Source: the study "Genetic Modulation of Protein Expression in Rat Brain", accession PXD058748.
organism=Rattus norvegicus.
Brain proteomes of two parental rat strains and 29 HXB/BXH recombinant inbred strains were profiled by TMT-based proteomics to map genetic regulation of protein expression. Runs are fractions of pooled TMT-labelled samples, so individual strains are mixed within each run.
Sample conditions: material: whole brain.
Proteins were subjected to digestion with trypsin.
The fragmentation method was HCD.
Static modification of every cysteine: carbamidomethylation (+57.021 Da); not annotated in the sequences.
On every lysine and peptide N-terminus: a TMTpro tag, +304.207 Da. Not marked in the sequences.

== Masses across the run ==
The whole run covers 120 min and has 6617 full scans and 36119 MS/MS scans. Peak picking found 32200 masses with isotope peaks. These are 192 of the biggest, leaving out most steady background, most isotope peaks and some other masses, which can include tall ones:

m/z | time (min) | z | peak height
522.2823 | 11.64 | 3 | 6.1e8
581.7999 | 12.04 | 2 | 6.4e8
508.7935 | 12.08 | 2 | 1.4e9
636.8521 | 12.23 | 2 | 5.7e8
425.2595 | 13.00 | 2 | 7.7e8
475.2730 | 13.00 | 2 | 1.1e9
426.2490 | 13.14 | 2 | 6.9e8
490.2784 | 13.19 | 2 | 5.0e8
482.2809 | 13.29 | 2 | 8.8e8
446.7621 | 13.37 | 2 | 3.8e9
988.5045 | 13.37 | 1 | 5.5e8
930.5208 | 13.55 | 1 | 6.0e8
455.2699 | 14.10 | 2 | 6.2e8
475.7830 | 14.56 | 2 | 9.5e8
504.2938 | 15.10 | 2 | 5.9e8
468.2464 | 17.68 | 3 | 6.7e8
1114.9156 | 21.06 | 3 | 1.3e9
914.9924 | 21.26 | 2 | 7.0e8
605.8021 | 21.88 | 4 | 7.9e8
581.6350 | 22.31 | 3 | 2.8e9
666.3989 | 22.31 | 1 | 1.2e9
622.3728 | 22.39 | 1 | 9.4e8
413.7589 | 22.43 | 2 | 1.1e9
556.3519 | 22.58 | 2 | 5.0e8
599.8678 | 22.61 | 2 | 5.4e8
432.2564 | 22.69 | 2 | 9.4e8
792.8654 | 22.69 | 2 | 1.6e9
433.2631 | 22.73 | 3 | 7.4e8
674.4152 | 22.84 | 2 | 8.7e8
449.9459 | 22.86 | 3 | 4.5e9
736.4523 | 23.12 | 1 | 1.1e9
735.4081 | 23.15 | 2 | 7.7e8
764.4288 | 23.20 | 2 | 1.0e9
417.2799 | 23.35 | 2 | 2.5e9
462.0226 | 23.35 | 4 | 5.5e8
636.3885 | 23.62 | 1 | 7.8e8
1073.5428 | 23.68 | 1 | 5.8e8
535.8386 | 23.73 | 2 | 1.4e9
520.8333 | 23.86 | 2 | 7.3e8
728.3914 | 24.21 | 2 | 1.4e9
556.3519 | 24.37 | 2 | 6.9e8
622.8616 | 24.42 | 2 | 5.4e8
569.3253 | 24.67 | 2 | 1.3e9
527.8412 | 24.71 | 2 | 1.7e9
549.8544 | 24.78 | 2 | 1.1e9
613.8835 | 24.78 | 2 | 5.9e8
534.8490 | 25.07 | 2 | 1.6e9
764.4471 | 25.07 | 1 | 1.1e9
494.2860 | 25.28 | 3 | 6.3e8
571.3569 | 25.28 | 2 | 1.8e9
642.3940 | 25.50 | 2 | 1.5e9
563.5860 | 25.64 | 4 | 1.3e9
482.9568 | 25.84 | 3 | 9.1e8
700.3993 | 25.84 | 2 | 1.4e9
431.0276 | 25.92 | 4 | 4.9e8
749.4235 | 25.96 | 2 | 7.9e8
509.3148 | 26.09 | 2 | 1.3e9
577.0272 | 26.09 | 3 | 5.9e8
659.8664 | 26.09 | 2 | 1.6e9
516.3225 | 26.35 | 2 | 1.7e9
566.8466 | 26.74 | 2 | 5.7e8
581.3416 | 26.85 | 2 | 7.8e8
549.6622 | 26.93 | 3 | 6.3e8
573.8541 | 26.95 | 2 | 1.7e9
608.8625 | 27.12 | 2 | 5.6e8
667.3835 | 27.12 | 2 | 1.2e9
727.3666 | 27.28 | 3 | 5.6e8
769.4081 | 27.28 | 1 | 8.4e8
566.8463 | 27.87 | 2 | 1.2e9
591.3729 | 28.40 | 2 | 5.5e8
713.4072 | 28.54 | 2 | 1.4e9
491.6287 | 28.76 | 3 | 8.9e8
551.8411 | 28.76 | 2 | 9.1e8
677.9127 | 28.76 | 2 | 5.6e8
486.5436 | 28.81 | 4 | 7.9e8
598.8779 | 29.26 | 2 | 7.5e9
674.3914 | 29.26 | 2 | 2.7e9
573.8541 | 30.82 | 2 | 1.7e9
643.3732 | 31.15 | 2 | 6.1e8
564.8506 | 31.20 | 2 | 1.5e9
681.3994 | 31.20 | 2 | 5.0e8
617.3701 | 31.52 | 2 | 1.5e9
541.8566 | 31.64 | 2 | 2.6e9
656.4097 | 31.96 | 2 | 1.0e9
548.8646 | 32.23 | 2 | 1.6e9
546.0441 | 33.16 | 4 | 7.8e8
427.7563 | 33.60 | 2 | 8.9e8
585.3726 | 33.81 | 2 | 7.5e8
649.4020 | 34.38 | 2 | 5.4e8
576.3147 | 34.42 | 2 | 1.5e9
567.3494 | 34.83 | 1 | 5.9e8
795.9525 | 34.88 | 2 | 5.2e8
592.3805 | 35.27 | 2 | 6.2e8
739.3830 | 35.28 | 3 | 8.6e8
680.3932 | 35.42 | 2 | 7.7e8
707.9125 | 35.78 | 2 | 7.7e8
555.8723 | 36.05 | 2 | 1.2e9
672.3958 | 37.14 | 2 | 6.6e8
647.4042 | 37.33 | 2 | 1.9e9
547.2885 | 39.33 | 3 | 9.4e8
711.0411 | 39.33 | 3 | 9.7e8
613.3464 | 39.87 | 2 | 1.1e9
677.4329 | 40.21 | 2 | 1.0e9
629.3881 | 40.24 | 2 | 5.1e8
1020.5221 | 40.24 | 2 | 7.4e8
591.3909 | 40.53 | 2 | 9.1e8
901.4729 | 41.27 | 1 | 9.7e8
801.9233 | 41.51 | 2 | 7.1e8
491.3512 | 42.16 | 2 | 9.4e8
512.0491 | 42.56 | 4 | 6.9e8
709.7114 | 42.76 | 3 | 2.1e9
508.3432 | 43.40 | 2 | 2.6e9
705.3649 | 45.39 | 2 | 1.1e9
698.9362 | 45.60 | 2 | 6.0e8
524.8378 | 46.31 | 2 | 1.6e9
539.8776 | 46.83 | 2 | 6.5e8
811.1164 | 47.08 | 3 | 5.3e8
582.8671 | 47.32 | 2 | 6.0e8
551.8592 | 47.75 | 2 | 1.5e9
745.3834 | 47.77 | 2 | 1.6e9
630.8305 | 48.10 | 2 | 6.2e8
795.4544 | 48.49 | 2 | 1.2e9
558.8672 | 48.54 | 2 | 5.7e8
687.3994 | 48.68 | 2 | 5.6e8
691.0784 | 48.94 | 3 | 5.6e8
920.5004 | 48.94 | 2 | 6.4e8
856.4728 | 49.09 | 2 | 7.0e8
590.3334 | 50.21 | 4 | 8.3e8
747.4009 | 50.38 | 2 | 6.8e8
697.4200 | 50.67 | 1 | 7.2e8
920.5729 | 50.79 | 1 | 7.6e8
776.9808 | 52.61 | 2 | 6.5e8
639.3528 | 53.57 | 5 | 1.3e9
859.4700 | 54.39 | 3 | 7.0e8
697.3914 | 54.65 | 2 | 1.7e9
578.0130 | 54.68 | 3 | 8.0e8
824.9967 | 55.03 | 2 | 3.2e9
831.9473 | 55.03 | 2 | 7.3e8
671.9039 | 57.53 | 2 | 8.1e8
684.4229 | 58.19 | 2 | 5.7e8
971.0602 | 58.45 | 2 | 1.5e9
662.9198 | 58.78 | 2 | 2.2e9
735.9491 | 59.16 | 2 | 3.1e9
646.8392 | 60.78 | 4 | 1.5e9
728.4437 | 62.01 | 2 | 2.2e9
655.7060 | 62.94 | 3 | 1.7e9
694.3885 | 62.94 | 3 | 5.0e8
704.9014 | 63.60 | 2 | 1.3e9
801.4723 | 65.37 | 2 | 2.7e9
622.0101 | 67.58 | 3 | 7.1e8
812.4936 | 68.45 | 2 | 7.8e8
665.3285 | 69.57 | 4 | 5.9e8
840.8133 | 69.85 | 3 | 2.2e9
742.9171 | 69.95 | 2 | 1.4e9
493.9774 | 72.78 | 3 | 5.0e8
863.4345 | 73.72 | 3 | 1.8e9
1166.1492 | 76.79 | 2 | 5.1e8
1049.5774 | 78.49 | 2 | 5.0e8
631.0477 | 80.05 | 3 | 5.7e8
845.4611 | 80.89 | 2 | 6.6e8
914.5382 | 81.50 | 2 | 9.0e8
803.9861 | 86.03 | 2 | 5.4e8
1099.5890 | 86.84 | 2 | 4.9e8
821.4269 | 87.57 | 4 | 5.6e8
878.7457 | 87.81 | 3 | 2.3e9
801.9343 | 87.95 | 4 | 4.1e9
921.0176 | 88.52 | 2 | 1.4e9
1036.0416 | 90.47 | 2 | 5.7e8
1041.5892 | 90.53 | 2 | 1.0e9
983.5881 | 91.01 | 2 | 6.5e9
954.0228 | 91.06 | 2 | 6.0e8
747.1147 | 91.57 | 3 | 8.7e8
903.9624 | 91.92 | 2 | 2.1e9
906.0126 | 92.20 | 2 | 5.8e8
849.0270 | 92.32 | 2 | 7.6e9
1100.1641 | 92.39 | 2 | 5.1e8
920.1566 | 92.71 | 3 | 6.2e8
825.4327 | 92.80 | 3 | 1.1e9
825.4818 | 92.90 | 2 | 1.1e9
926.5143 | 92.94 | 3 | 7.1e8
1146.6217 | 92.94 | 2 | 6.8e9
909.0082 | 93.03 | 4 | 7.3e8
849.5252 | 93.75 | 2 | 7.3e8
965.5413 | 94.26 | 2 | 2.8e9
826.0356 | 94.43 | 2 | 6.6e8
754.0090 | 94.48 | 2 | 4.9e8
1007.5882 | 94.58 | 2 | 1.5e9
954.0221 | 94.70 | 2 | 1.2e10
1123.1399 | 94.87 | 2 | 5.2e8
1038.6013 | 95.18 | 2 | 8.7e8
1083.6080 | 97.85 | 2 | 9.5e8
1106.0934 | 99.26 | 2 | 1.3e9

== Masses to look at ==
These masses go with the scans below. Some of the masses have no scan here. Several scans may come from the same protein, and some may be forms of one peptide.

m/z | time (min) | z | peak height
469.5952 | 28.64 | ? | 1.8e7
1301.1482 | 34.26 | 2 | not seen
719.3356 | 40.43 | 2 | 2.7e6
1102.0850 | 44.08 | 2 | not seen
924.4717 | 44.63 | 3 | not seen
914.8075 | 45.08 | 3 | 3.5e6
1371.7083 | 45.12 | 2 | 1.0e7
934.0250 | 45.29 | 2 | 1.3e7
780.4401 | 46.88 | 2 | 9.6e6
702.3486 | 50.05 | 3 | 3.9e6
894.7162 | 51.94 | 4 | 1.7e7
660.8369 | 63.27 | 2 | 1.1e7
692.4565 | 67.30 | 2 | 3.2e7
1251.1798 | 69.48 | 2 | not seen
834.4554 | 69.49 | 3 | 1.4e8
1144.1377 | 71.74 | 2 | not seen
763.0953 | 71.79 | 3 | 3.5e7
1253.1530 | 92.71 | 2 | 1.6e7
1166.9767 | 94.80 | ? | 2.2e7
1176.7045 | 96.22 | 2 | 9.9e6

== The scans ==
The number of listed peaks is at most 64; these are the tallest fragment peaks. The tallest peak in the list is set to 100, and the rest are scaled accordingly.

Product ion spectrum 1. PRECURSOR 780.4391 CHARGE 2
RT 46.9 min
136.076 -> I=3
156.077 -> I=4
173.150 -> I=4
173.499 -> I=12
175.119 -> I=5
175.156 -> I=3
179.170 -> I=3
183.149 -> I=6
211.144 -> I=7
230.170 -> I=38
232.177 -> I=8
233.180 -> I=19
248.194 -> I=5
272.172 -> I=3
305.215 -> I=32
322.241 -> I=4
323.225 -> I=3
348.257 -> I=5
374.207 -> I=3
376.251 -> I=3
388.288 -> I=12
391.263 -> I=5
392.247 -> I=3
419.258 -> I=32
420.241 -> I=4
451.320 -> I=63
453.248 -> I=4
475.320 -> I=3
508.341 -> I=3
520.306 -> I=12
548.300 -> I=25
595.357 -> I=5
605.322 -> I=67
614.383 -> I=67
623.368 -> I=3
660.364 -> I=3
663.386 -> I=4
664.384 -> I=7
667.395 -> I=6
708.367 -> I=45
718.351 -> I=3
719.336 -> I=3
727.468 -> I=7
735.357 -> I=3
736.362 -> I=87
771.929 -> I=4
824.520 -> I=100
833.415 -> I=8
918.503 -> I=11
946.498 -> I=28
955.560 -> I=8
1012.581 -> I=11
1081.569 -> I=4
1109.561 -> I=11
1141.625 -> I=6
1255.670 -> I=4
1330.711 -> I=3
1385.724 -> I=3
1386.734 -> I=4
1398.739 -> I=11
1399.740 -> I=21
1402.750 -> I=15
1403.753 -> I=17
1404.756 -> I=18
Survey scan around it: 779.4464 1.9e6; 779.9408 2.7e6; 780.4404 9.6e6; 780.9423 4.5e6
Ion assignments: {"451.320": "y1", "614.383": "y2", "727.468": "y3", "824.520": "y4", "955.560": "y5", "1012.581": "y6", "1141.625": "y7", "419.258": "b1", "548.300": "b2", "605.322": "b3", "736.362": "b4", "833.415": "b5", "946.498": "b6", "1109.561": "b7", "718.351": "b4-H2O", "719.336": "b4-NH3", "391.263": "a1", "520.306": "a2", "708.367": "a4", "918.503": "a6", "1081.569": "a7", "771.929": "prec-NH3 2+", "183.149": "internal PI-CO", "211.144": "internal PI", "374.207": "internal PIY", "136.076": "Y immonium", "305.215": "cleaved tag"}
Peptide: NEGMPIYK, very high, 99%
From: DnaJ (Hsp40) homolog, subfamily A, member 4 (Dnaja4, Q4QR73)

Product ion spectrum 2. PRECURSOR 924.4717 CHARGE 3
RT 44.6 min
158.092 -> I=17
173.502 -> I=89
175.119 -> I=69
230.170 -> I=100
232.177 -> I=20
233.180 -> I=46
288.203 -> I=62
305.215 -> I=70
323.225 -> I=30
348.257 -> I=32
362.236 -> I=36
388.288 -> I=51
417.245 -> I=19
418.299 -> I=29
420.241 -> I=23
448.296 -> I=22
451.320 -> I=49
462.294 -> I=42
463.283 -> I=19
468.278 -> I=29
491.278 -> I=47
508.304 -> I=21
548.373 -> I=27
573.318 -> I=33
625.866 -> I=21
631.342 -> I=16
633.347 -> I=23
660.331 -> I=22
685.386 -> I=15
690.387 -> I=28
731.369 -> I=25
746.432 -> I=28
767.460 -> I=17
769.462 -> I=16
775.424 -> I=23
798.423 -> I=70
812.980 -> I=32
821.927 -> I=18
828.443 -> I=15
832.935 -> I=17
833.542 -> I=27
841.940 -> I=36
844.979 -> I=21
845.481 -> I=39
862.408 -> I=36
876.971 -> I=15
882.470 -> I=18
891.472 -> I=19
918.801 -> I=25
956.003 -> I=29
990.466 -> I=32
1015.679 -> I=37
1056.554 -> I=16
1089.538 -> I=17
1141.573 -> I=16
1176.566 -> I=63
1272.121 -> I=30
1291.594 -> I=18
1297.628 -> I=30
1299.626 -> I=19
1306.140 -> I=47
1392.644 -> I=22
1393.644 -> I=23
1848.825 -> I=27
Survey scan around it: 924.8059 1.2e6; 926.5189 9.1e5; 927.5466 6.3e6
Ion assignments: {"175.119": "y1", "288.203": "y2", "417.245": "y3", "660.331": "y5", "731.369": "y6", "862.408": "y7", "990.466": "y8", "1089.538": "y9", "1176.566": "y10", "1291.594": "y11", "1392.644": "y12", "1848.825": "y16", "362.236": "b1", "491.278": "b2", "462.294": "b3 2+", "625.866": "b6 2+", "690.387": "b7 2+", "798.423": "b9 2+", "841.940": "b10 2+", "891.472": "b11 2+", "158.092": "y1-NH3", "832.935": "b10-H2O 2+", "882.470": "b11-H2O 2+", "463.283": "a2", "918.801": "prec-NH3 3+", "305.215": "cleaved tag", "1393.644": "y12 isotope"}
Peptide: GEKPETETDSVQMANEELR, very high, 99%
From: Janus kinase and microtubule-interacting protein 1 (Jakmip1, Q3SWS9)

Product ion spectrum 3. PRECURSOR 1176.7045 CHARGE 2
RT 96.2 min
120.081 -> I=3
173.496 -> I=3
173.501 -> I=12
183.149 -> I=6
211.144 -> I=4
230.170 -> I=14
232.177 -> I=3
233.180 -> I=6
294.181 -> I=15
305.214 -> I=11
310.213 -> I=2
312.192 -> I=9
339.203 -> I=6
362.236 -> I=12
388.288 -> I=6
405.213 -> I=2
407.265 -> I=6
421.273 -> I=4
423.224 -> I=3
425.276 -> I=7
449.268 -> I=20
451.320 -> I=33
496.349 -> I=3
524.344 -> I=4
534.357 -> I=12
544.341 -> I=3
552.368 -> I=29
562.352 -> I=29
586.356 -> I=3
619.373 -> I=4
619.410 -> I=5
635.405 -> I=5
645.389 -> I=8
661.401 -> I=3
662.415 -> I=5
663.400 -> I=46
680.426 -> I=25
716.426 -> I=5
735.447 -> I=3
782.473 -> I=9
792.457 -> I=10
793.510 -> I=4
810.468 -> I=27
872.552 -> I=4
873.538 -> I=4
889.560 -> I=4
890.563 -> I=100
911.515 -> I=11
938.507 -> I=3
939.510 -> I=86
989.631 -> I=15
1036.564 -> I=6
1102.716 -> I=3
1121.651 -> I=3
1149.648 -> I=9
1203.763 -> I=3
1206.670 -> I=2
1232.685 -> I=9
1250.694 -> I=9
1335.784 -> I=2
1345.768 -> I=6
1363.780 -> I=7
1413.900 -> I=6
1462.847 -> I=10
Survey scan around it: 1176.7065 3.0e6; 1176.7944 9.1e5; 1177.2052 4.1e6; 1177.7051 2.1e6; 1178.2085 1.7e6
Ion assignments: {"451.320": "y1", "552.368": "y2", "680.426": "y3", "793.510": "y4", "890.563": "y5", "989.631": "y6", "1102.716": "y7", "1203.763": "y8", "1413.900": "y10", "362.236": "b1", "449.268": "b2", "562.352": "b3", "663.400": "b4", "810.468": "b5", "939.510": "b6", "1036.564": "b7", "1149.648": "b8", "1250.694": "b9", "1363.780": "b10", "1462.847": "b11", "662.415": "y3-H2O", "872.552": "y5-H2O", "873.538": "y5-NH3", "544.341": "b3-H2O", "645.389": "b4-H2O", "792.457": "b5-H2O", "1232.685": "b9-H2O", "1345.768": "b10-H2O", "421.273": "a2", "534.357": "a3", "635.405": "a4", "782.473": "a5", "911.515": "a6", "1121.651": "a8", "1335.784": "a10", "183.149": "internal PL-CO", "211.144": "internal PL", "294.181": "internal PLT-H2O", "310.213": "internal LVP", "312.192": "internal PLT", "339.203": "internal PIQ", "425.276": "internal PLTL", "524.344": "internal PLTLV", "120.081": "F immonium", "305.214": "cleaved tag"}
Peptide: GSLTFEPLTLVPIQTK, very high, 99%
From: Xaa-Pro aminopeptidase 1 (Xpnpep1, O54975)

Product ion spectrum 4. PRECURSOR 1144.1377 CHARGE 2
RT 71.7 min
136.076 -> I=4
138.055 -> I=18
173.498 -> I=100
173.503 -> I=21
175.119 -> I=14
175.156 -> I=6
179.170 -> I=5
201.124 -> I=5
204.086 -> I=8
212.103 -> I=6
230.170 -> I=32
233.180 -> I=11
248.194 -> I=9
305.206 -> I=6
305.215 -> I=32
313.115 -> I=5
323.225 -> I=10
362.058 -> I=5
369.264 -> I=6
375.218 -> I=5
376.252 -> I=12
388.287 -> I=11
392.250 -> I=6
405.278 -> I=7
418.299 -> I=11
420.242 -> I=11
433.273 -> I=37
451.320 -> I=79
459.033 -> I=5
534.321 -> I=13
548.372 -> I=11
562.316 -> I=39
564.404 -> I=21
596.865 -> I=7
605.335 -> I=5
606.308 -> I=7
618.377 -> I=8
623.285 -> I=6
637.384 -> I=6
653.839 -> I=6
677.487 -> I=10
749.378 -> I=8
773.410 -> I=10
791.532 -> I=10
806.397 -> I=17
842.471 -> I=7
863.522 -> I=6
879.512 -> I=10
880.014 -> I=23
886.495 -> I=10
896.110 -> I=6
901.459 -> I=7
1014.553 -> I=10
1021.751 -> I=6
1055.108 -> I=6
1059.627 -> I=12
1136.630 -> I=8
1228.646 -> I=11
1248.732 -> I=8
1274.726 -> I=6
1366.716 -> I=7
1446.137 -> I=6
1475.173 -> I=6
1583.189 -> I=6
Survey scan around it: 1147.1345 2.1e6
Ion assignments: {"451.320": "y1", "564.404": "y2", "677.487": "y3", "791.532": "y4", "1059.627": "y6", "433.273": "b1", "562.316": "b2", "773.410": "b4", "886.495": "b5", "1014.553": "b6", "1228.646": "b8", "405.278": "a1", "534.321": "a2", "305.215": "cleaved tag"}
Peptide: QEPNLQVDHMNLLK, very high, 99%
From: Nucleobindin-1 (Nucb1, Q63083)

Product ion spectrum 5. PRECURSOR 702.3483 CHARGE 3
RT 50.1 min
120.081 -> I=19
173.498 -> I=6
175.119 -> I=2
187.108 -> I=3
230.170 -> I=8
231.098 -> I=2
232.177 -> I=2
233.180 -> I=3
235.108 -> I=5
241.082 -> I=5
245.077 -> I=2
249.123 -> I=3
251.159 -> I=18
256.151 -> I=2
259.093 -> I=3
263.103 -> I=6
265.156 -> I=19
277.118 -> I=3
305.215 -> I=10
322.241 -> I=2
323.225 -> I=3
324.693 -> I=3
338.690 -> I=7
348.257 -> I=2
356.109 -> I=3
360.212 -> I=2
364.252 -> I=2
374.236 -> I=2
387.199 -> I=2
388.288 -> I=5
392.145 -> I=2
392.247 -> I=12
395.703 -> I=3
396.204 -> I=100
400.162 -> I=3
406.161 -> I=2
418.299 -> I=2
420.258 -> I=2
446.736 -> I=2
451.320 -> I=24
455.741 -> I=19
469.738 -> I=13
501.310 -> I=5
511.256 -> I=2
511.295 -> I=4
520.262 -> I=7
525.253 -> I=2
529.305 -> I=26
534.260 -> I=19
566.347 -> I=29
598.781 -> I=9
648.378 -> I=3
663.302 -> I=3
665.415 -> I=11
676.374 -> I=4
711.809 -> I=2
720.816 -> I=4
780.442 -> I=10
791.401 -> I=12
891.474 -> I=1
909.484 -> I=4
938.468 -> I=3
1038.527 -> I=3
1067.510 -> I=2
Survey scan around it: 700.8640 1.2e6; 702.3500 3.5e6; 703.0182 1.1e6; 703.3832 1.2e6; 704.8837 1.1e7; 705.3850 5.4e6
Ion assignments: {"451.320": "y1", "566.347": "y2", "665.415": "y3", "780.442": "y4", "909.484": "y5", "1038.527": "y6", "392.247": "b1", "529.305": "b2", "265.156": "b2 2+", "676.374": "b3", "338.690": "b3 2+", "791.401": "b4", "396.204": "b4 2+", "938.468": "b5", "469.738": "b5 2+", "1067.510": "b6", "534.260": "b6 2+", "598.781": "b7 2+", "663.302": "b8 2+", "720.816": "b9 2+", "891.474": "y5-H2O", "446.736": "y5-NH3 2+", "511.256": "y6-NH3 2+", "511.295": "b2-H2O", "256.151": "b2-H2O 2+", "387.199": "b4-H2O 2+", "525.253": "b6-H2O 2+", "711.809": "b9-H2O 2+", "364.252": "a1", "501.310": "a2", "648.378": "a3", "231.098": "internal EE-CO", "235.108": "internal FD-CO", "241.082": "internal EE-H2O", "245.077": "internal ED", "249.123": "internal FE-CO", "259.093": "internal EE", "263.103": "internal FD", "277.118": "internal FE", "392.145": "internal DFE", "400.162": "internal HFD", "406.161": "internal FEE", "120.081": "F immonium", "305.215": "cleaved tag"}
Peptide: SHFDFEEEDVDK, very high, 99%
From: Ras GTPase-activating protein 3 (Rasa3, Q9QYJ2)

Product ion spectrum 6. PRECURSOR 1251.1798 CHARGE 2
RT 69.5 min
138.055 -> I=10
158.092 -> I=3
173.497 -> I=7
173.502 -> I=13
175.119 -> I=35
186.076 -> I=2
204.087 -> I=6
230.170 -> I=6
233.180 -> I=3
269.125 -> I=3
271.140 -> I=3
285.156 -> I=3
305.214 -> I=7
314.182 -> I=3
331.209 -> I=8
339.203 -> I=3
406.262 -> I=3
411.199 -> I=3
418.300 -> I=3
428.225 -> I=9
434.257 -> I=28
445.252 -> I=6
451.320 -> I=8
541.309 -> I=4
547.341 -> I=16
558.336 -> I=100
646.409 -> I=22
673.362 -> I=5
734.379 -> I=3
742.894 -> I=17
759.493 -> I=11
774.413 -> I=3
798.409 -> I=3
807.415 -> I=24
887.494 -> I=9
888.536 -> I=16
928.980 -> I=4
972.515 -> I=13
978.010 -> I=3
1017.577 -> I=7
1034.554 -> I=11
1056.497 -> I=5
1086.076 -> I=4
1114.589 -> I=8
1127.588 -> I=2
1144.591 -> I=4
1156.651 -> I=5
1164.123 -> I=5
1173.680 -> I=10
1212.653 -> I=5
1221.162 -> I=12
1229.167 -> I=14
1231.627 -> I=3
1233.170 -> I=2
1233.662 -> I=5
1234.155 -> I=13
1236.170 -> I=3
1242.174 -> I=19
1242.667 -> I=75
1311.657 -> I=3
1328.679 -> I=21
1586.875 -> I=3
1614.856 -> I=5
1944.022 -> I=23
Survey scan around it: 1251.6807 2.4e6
Ion assignments: {"175.119": "y1", "331.209": "y3", "445.252": "y4", "558.336": "y5", "673.362": "y6", "774.413": "y7", "887.494": "y8", "1144.591": "y10", "1231.627": "y11", "1328.679": "y12", "742.894": "y13 2+", "807.415": "y14 2+", "978.010": "y17 2+", "1034.554": "y18 2+", "434.257": "b1", "547.341": "b2", "646.409": "b3", "759.493": "b4", "888.536": "b5", "1017.577": "b6", "1173.680": "b7", "1614.856": "b11", "1944.022": "b14", "972.515": "b14 2+", "1086.076": "b16 2+", "1114.589": "b17 2+", "1164.123": "b18 2+", "158.092": "y1-NH3", "314.182": "y3-NH3", "428.225": "y4-NH3", "541.309": "y5-NH3", "1311.657": "y12-NH3", "734.379": "y13-NH3 2+", "798.409": "y14-H2O 2+", "1156.651": "b7-NH3", "406.262": "a1", "1586.875": "a11", "1242.174": "prec-H2O 2+", "1242.667": "prec-NH3 2+", "271.140": "internal NGV", "285.156": "internal LNG", "305.214": "cleaved tag"}
Peptide: EIVIEERPSQELTDLNGVR, very high, 99%
From: Methylthioribose-1-phosphate isomerase (Mri1, Q5HZE4)

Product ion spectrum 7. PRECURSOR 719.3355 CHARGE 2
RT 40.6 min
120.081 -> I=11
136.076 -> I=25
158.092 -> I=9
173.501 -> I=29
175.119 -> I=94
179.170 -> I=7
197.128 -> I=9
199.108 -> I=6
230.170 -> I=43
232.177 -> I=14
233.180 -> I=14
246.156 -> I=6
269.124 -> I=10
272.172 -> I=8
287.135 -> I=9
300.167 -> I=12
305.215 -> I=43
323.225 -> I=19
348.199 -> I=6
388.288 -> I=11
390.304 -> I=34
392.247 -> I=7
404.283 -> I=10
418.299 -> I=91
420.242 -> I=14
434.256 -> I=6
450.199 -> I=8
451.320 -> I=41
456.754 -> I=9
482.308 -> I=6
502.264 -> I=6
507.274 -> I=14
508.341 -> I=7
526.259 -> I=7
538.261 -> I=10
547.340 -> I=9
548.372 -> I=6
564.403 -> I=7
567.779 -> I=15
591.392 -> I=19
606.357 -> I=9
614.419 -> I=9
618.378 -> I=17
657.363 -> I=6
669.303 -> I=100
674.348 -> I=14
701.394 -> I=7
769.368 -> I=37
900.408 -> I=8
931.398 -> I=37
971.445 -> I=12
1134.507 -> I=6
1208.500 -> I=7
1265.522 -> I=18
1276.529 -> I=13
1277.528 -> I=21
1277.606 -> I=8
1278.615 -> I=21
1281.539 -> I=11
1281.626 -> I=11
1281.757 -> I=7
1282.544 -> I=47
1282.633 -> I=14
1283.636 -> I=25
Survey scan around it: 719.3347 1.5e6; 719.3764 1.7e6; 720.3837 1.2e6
Ion assignments: {"175.119": "y1", "538.261": "y4", "669.303": "y5", "931.398": "y7", "392.247": "b1", "507.274": "b2", "769.368": "b4", "900.408": "b5", "971.445": "b6", "1134.507": "b7", "158.092": "y1-NH3", "287.135": "y2-NH3", "450.199": "y3-NH3", "120.081": "F immonium", "136.076": "Y immonium", "305.215": "cleaved tag"}
Peptide: SDFDMAYER, very high, 99%
From: Patatin-like phospholipase domain containing 6 (Pnpla6, M0R715)

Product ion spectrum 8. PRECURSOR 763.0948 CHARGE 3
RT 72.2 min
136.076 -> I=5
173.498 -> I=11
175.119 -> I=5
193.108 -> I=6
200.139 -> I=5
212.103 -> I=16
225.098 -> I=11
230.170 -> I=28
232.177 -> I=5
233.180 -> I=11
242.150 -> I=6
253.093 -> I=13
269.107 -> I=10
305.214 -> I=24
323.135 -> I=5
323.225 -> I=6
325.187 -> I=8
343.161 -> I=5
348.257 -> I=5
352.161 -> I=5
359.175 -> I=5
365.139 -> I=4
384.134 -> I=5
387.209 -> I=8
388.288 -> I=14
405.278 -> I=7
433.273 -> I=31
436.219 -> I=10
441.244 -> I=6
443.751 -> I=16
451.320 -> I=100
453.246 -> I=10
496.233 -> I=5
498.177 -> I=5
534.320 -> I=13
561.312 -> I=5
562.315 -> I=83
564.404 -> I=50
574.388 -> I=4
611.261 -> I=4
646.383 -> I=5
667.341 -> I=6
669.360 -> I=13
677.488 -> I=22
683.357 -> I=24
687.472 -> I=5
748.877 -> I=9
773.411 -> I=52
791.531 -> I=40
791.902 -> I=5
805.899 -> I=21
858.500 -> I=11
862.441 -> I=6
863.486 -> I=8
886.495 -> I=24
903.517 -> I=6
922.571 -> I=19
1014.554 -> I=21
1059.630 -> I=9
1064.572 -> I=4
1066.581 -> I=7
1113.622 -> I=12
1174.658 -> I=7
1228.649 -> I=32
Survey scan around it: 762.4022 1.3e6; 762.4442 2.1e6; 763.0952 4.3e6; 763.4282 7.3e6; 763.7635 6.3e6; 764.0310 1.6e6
Same neutral mass as scan 4, at another charge and at about the same time. The peaks in common include scan 4's b5, b6, b8, y1, y2, y3, y4 and y6.
Ion assignments: {"451.320": "y1", "564.404": "y2", "677.488": "y3", "791.531": "y4", "922.571": "y5", "1059.630": "y6", "1174.658": "y7", "863.486": "y12 2+", "433.273": "b1", "562.315": "b2", "773.411": "b4", "886.495": "b5", "1014.554": "b6", "1113.622": "b7", "1228.649": "b8", "683.357": "b9 2+", "748.877": "b10 2+", "805.899": "b11 2+", "862.441": "b12 2+", "405.278": "a1", "534.320": "a2", "858.500": "a5", "212.103": "internal PN", "225.098": "internal DH-CO", "242.150": "internal LQ", "253.093": "internal DH", "269.107": "internal HM", "325.187": "internal PNL", "343.161": "internal QVD", "352.161": "internal VDH", "359.175": "internal MNL", "384.134": "internal DHM", "453.246": "internal PNLQ", "496.233": "internal HMNL", "498.177": "internal DHMN", "667.341": "internal PNLQVD", "305.214": "cleaved tag"}
Peptide: QEPNLQVDHMNLLK, very high, 99%
From: Nucleobindin-1 (Nucb1, Q63083)

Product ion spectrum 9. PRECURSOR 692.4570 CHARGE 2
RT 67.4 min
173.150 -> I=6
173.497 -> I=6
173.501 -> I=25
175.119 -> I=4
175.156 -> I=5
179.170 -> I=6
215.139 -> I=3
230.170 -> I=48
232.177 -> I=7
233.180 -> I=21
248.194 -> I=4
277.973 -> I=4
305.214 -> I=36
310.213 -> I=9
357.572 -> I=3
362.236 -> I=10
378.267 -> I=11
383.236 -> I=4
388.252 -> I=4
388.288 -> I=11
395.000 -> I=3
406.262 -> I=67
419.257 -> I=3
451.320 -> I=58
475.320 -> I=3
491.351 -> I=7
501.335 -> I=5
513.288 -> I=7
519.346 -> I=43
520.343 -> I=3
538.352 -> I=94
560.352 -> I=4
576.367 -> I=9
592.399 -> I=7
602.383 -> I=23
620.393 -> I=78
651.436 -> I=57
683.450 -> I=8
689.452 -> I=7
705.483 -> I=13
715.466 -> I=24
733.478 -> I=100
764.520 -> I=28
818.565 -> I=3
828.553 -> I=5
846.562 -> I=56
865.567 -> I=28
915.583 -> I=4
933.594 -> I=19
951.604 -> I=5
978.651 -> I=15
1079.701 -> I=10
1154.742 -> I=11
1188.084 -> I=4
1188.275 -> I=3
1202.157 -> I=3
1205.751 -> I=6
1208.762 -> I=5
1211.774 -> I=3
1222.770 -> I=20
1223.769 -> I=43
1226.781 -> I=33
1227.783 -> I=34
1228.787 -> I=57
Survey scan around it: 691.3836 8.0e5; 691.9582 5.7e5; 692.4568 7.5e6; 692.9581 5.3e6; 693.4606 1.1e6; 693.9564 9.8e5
Ion assignments: {"451.320": "y1", "538.352": "y2", "651.436": "y3", "764.520": "y4", "865.567": "y5", "978.651": "y6", "406.262": "b1", "519.346": "b2", "620.393": "b3", "733.478": "b4", "846.562": "b5", "933.594": "b6", "520.343": "y2-H2O", "501.335": "b2-H2O", "602.383": "b3-H2O", "715.466": "b4-H2O", "828.553": "b5-H2O", "915.583": "b6-H2O", "378.267": "a1", "491.351": "a2", "592.399": "a3", "705.483": "a4", "818.565": "a5", "683.450": "prec-H2O 2+", "215.139": "internal LT", "305.214": "cleaved tag"}
Peptide: TLTLISK, high, 85%; or TLTLLSK, very low, 15%
Leucine and isoleucine cannot be told apart here.
From: Ras GTPase-activating protein 3 (Rasa3, Q9QYJ2) (or a close relative)

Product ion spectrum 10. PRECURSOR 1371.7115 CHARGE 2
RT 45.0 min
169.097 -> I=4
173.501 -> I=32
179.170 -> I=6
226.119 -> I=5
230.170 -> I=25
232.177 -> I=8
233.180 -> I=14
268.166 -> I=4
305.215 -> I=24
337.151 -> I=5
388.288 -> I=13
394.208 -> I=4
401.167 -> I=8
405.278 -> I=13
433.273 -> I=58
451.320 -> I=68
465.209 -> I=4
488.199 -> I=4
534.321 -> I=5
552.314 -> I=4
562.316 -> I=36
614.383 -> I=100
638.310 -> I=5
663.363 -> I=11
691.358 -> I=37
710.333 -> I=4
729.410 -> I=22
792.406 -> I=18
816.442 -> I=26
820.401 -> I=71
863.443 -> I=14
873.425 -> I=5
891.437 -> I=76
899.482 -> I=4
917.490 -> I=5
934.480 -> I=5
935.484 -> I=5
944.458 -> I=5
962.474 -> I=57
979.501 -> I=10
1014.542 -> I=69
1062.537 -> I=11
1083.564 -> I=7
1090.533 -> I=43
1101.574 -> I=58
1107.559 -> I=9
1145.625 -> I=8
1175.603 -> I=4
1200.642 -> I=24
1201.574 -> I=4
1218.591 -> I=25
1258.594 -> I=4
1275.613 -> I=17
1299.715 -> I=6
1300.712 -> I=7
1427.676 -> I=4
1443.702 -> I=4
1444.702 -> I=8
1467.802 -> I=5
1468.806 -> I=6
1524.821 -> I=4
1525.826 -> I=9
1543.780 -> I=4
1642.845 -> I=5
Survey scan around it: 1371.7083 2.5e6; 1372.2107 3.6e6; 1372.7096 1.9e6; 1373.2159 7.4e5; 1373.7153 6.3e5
Ion assignments: {"451.320": "y1", "614.383": "y2", "729.410": "y3", "816.442": "y4", "917.490": "y5", "1014.542": "y6", "1101.574": "y7", "1200.642": "y8", "1299.715": "y9", "1467.802": "y11", "1524.821": "y12", "433.273": "b1", "562.316": "b2", "691.358": "b3", "820.401": "b4", "891.437": "b5", "962.474": "b6", "1090.533": "b7", "1218.591": "b8", "1275.613": "b9", "1443.702": "b11", "899.482": "y5-H2O", "1083.564": "y7-H2O", "873.425": "b5-H2O", "944.458": "b6-H2O", "1201.574": "b8-NH3", "1258.594": "b9-NH3", "405.278": "a1", "534.321": "a2", "663.363": "a3", "792.406": "a4", "863.443": "a5", "934.480": "a6", "1062.537": "a7", "169.097": "internal PA", "226.119": "internal GPA", "268.166": "internal PAV", "401.167": "internal EEAA", "305.215": "cleaved tag", "1300.712": "y9 isotope", "1468.806": "y11 isotope"}
Peptide: QEEEAAQQGPAVVSPTSDYK, very high, 99%
From: Sperm-associated antigen 7 (Spag7, A6HG90)

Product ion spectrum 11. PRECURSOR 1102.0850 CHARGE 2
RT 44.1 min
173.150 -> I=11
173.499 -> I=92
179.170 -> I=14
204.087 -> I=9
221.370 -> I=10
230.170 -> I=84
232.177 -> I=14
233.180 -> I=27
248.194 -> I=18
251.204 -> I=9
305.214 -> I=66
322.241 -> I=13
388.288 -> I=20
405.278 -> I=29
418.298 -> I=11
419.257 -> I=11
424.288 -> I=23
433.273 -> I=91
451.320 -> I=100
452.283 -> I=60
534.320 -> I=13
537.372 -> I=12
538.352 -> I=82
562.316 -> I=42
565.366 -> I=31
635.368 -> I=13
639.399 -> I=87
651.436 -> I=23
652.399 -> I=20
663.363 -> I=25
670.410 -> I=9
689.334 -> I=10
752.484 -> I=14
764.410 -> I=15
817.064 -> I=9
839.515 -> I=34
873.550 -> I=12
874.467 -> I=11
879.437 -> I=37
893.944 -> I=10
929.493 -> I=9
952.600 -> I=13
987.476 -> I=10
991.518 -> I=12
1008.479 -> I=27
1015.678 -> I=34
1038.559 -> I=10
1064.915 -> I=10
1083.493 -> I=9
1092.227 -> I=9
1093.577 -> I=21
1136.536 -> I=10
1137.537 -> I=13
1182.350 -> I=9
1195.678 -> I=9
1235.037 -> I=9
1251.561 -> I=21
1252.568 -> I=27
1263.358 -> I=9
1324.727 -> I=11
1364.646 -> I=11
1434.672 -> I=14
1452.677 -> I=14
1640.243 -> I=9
Ion assignments: {"451.320": "y1", "538.352": "y2", "639.399": "y3", "752.484": "y4", "839.515": "y5", "952.600": "y6", "534.320": "y7 2+", "1195.678": "y8", "1324.727": "y9", "433.273": "b1", "562.316": "b2", "663.363": "b3", "764.410": "b4", "879.437": "b5", "1008.479": "b6", "1136.536": "b7", "1251.561": "b8", "1364.646": "b9", "405.278": "a1", "635.368": "a3", "1093.577": "prec-NH3 2+", "305.214": "cleaved tag", "1137.537": "b7 isotope", "1252.568": "b8 isotope"}
Peptide: QETTDEQDLSITSK, very high, 99%
From: Microtubule-actin crosslinking factor 1 (Macf1, A0A8I6AAP8)

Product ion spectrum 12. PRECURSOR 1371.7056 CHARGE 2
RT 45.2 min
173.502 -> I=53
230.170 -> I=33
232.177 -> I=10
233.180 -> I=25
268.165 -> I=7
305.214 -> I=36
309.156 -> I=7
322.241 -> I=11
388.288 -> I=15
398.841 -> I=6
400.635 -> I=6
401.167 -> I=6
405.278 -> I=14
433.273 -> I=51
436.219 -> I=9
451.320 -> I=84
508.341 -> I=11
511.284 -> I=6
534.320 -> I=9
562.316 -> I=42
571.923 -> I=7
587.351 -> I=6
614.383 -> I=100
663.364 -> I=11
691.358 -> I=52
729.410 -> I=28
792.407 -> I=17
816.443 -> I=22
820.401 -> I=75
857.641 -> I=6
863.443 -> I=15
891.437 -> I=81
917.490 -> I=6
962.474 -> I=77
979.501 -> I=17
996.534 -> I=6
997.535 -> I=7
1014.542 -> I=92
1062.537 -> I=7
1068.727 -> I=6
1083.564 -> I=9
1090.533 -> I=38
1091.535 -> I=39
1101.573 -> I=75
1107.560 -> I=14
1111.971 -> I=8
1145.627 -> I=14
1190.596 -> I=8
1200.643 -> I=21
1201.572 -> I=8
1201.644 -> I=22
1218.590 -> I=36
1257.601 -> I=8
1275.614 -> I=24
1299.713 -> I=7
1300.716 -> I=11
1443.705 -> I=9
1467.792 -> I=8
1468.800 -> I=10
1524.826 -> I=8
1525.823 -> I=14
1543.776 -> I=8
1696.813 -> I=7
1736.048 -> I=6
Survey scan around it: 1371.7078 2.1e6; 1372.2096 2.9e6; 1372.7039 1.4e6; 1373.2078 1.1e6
The same precursor as scan 10 and at about the same time. Shared peaks include scan 10's y4, y5, y6, y7, y8, y9, y11 and y12.
Ion assignments: {"451.320": "y1", "614.383": "y2", "729.410": "y3", "816.443": "y4", "917.490": "y5", "1014.542": "y6", "1101.573": "y7", "1200.643": "y8", "1299.713": "y9", "1467.792": "y11", "1524.826": "y12", "433.273": "b1", "562.316": "b2", "691.358": "b3", "820.401": "b4", "891.437": "b5", "962.474": "b6", "1090.533": "b7", "1218.590": "b8", "1275.614": "b9", "1443.705": "b11", "996.534": "y6-H2O", "1083.564": "y7-H2O", "1201.572": "b8-NH3", "1257.601": "b9-H2O", "405.278": "a1", "534.320": "a2", "663.364": "a3", "792.407": "a4", "863.443": "a5", "1062.537": "a7", "1190.596": "a8", "268.165": "internal PAV", "401.167": "internal EEAA", "305.214": "cleaved tag", "997.535": "y6-H2O isotope", "1091.535": "b7 isotope", "1201.644": "y8 isotope", "1468.800": "y11 isotope", "1525.823": "y12 isotope"}
Peptide: QEEEAAQQGPAVVSPTSDYK, very high, 99%
From: Sperm-associated antigen 7 (Spag7, A6HG90)

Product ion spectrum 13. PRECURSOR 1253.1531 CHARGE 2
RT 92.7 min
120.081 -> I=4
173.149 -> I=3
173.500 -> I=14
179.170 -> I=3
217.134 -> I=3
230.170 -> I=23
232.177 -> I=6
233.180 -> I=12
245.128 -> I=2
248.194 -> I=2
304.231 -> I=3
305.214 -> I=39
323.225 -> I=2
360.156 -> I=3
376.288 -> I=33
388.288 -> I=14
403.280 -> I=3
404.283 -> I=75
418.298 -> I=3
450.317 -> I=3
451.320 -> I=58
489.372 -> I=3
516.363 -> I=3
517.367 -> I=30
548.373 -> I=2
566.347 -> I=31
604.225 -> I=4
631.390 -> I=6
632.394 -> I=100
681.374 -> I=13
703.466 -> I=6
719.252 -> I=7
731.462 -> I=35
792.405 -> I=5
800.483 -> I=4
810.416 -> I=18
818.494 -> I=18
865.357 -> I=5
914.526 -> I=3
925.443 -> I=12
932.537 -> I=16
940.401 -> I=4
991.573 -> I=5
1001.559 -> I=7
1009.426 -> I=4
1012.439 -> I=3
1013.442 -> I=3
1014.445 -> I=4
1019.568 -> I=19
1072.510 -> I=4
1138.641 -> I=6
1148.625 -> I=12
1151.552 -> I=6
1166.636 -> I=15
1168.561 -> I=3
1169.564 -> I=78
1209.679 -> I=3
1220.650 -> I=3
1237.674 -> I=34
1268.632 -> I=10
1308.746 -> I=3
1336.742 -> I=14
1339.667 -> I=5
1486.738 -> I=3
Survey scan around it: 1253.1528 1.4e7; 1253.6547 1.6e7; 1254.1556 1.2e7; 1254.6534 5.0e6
Ion assignments: {"451.320": "y1", "566.347": "y2", "681.374": "y3", "810.416": "y4", "925.443": "y5", "1072.510": "y6", "1169.564": "y7", "1268.632": "y8", "1339.667": "y9", "1486.738": "y10", "404.283": "b1", "517.367": "b2", "632.394": "b3", "731.462": "b4", "818.494": "b5", "932.537": "b6", "1019.568": "b7", "1166.636": "b8", "1237.674": "b9", "1336.742": "b10", "792.405": "y4-H2O", "1151.552": "y7-H2O", "800.483": "b5-H2O", "914.526": "b6-H2O", "1001.559": "b7-H2O", "1148.625": "b8-H2O", "1220.650": "b9-NH3", "376.288": "a1", "489.372": "a2", "703.466": "a4", "991.573": "a7", "1138.641": "a8", "1209.679": "a9", "1308.746": "a10", "217.134": "internal PF-CO", "245.128": "internal PF", "360.156": "internal PFD", "604.225": "internal PFDED", "719.252": "internal PFDEDD", "120.081": "F immonium", "305.214": "cleaved tag"}
Peptide: VLDVSNSFAVPFDEDDK, very high, 99%
From: Proteasome 26S subunit, non-ATPase 7 (Psmd7, D4AEH3)

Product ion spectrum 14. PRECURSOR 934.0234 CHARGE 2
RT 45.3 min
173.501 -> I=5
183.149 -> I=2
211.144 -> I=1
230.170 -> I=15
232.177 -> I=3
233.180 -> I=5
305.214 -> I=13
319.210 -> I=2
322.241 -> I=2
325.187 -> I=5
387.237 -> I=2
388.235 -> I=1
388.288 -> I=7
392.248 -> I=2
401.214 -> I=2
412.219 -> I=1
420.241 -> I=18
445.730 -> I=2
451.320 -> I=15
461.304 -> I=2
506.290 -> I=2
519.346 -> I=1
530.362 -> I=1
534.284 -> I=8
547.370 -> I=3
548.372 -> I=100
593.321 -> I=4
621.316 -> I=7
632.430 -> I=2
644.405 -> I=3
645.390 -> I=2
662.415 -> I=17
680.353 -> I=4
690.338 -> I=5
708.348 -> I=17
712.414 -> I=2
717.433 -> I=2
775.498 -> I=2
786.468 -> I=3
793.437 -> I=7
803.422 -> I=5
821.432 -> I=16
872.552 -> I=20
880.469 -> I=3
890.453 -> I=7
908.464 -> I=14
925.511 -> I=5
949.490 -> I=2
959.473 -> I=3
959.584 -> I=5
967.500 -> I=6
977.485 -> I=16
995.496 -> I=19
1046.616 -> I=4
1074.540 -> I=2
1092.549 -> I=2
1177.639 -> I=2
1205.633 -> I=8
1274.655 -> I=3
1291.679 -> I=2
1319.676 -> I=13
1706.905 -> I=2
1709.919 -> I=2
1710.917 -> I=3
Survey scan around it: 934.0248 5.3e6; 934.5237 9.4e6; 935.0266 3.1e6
Ion assignments: {"451.320": "y1", "548.372": "y2", "662.415": "y3", "775.498": "y4", "872.552": "y5", "959.584": "y6", "1046.616": "y7", "420.241": "b1", "534.284": "b2", "621.316": "b3", "708.348": "b4", "821.432": "b5", "908.464": "b6", "995.496": "b7", "1092.549": "b8", "1205.633": "b9", "1319.676": "b10", "530.362": "y2-H2O", "644.405": "y3-H2O", "645.390": "y3-NH3", "690.338": "b4-H2O", "803.422": "b5-H2O", "890.453": "b6-H2O", "977.485": "b7-H2O", "1074.540": "b8-H2O", "392.248": "a1", "506.290": "a2", "593.321": "a3", "680.353": "a4", "793.437": "a5", "880.469": "a6", "967.500": "a7", "1177.639": "a9", "1291.679": "a10", "925.511": "prec-NH3 2+", "183.149": "internal PL-CO", "211.144": "internal PL", "325.187": "internal PLN", "412.219": "internal SPLN", "305.214": "cleaved tag"}
Peptide: DNSSLSSPLNPK, very high, 99%
From: Tyrosine-protein kinase BAZ1B (Baz1b, A6J0E2)

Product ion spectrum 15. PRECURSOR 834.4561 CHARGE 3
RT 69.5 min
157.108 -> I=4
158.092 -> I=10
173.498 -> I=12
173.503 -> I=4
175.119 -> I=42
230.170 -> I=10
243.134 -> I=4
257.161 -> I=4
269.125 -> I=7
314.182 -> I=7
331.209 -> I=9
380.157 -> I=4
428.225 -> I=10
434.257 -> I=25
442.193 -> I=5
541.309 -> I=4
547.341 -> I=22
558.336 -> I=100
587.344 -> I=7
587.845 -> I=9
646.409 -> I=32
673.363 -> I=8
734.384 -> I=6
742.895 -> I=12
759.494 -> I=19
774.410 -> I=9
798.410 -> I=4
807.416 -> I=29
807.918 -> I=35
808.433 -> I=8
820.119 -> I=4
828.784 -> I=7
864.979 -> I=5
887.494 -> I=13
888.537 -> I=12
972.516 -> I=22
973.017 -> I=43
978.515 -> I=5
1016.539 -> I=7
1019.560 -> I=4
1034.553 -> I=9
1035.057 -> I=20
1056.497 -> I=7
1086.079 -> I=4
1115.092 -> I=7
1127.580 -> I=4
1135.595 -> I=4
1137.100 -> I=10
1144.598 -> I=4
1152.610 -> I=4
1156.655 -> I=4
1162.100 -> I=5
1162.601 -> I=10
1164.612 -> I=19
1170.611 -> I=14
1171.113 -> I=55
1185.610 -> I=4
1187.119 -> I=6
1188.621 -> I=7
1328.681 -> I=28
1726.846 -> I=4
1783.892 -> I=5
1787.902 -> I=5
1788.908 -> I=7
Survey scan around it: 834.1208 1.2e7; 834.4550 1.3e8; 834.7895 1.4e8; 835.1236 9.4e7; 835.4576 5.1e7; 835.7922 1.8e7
The same neutral mass as scan 6, in a different charge state and at about the same time. Recurring here: that scan's y6, y7, y8, y10, y12, y13 2+, y14 2+ and y18 2+.
Ion assignments: {"175.119": "y1", "331.209": "y3", "558.336": "y5", "673.363": "y6", "774.410": "y7", "887.494": "y8", "1016.539": "y9", "1144.598": "y10", "1328.681": "y12", "742.895": "y13 2+", "807.416": "y14 2+", "1034.553": "y18 2+", "434.257": "b1", "547.341": "b2", "646.409": "b3", "759.494": "b4", "888.537": "b5", "587.344": "b7 2+", "972.516": "b14 2+", "1086.079": "b16 2+", "157.108": "y1-H2O", "158.092": "y1-NH3", "257.161": "y2-NH3", "314.182": "y3-NH3", "428.225": "y4-NH3", "541.309": "y5-NH3", "734.384": "y13-NH3 2+", "798.410": "y14-H2O 2+", "1156.655": "b7-NH3", "828.784": "prec-NH3 3+", "243.134": "internal IE", "442.193": "internal PSQE", "587.845": "b7 2+ isotope", "807.918": "y14 2+ isotope", "973.017": "b14 2+ isotope", "1035.057": "y18 2+ isotope"}
Peptide: EIVIEERPSQELTDLNGVR, very high, 99%
From: Methylthioribose-1-phosphate isomerase (Mri1, Q5HZE4)

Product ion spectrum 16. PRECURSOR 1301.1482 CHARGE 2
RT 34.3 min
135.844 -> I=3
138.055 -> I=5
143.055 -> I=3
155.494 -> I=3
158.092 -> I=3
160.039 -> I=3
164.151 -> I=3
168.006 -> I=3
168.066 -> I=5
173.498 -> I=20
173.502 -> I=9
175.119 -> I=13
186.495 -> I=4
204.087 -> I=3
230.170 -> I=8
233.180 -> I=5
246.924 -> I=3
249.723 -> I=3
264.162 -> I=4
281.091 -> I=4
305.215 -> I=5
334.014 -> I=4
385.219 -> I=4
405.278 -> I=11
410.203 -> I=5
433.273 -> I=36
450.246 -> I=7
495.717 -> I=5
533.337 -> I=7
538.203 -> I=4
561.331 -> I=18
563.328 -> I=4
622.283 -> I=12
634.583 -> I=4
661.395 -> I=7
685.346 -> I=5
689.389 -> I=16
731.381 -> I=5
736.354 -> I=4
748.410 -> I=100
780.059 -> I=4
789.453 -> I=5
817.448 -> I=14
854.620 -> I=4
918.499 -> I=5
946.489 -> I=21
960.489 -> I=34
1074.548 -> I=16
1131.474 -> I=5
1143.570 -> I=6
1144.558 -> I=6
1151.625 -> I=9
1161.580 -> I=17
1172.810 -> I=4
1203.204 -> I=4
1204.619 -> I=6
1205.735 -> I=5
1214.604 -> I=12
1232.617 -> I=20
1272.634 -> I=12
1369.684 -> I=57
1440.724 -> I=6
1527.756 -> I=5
Ion assignments: {"175.119": "y1", "450.246": "y3", "563.328": "y4", "748.410": "y6", "960.489": "y8", "1272.634": "y11", "1369.684": "y12", "685.346": "y12 2+", "1440.724": "y13", "1527.756": "y14", "433.273": "b1", "561.331": "b2", "689.389": "b3", "817.448": "b4", "946.489": "b5", "1074.548": "b6", "1161.580": "b7", "1232.617": "b8", "158.092": "y1-NH3", "731.381": "y6-NH3", "1143.570": "b7-H2O", "1144.558": "b7-NH3", "1214.604": "b8-H2O", "405.278": "a1", "533.337": "a2", "661.395": "a3", "789.453": "a4", "918.499": "a5", "1204.619": "a8", "410.203": "internal PPSQ", "622.283": "internal PPSQPD", "305.215": "cleaved tag"}
Peptide: QQQQEQSAPPSQPDGQLQFR, very high, 99%
From: Nucleobindin-1 (Nucb1, Q63083)

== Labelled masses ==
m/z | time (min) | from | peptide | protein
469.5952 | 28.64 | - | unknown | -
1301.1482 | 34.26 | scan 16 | QQQQEQSAPPSQPDGQLQFR | Nucb1
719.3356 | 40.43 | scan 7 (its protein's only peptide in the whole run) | SDFDMAYER | Pnpla6 (rests on one peptide)
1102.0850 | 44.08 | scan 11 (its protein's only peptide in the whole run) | QETTDEQDLSITSK | Macf1 (rests on one peptide)
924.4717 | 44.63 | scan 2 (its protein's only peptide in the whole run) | GEKPETETDSVQMANEELR | Jakmip1 (rests on one peptide)
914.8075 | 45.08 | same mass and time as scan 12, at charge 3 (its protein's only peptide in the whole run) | QEEEAAQQGPAVVSPTSDYK | Spag7 (rests on one peptide)
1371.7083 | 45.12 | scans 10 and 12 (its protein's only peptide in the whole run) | QEEEAAQQGPAVVSPTSDYK | Spag7 (rests on one peptide)
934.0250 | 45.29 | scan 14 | DNSSLSSPLNPK | Baz1b
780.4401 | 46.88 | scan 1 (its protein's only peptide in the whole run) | NEGMPIYK | Dnaja4 (rests on one peptide)
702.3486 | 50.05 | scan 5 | SHFDFEEEDVDK | Rasa3
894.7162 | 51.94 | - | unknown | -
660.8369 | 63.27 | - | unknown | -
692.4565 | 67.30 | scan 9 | TLTLISK | Rasa3 (or a close relative)
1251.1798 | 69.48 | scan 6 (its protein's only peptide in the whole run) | EIVIEERPSQELTDLNGVR | Mri1 (rests on one peptide)
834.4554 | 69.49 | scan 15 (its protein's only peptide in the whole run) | EIVIEERPSQELTDLNGVR | Mri1 (rests on one peptide)
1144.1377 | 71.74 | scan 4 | QEPNLQVDHMNLLK | Nucb1
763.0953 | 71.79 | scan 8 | QEPNLQVDHMNLLK | Nucb1
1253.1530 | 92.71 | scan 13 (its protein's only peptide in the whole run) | VLDVSNSFAVPFDEDDK | Psmd7 (rests on one peptide)
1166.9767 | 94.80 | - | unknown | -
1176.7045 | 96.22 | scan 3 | GSLTFEPLTLVPIQTK | Xpnpep1

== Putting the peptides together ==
- Scans 4, 8 and 16: 2 peptides of Nucleobindin-1 (Nucb1, Q63083). These scans cover residues 122-135 and 400-419 of its 459 residues.
- Scans 5 and 9: 2 peptides of Ras GTPase-activating protein 3 (Rasa3, Q9QYJ2). These scans cover residues 212-223 and 511-517 of its 834 residues. 1 of the peptides could also come from a close relative.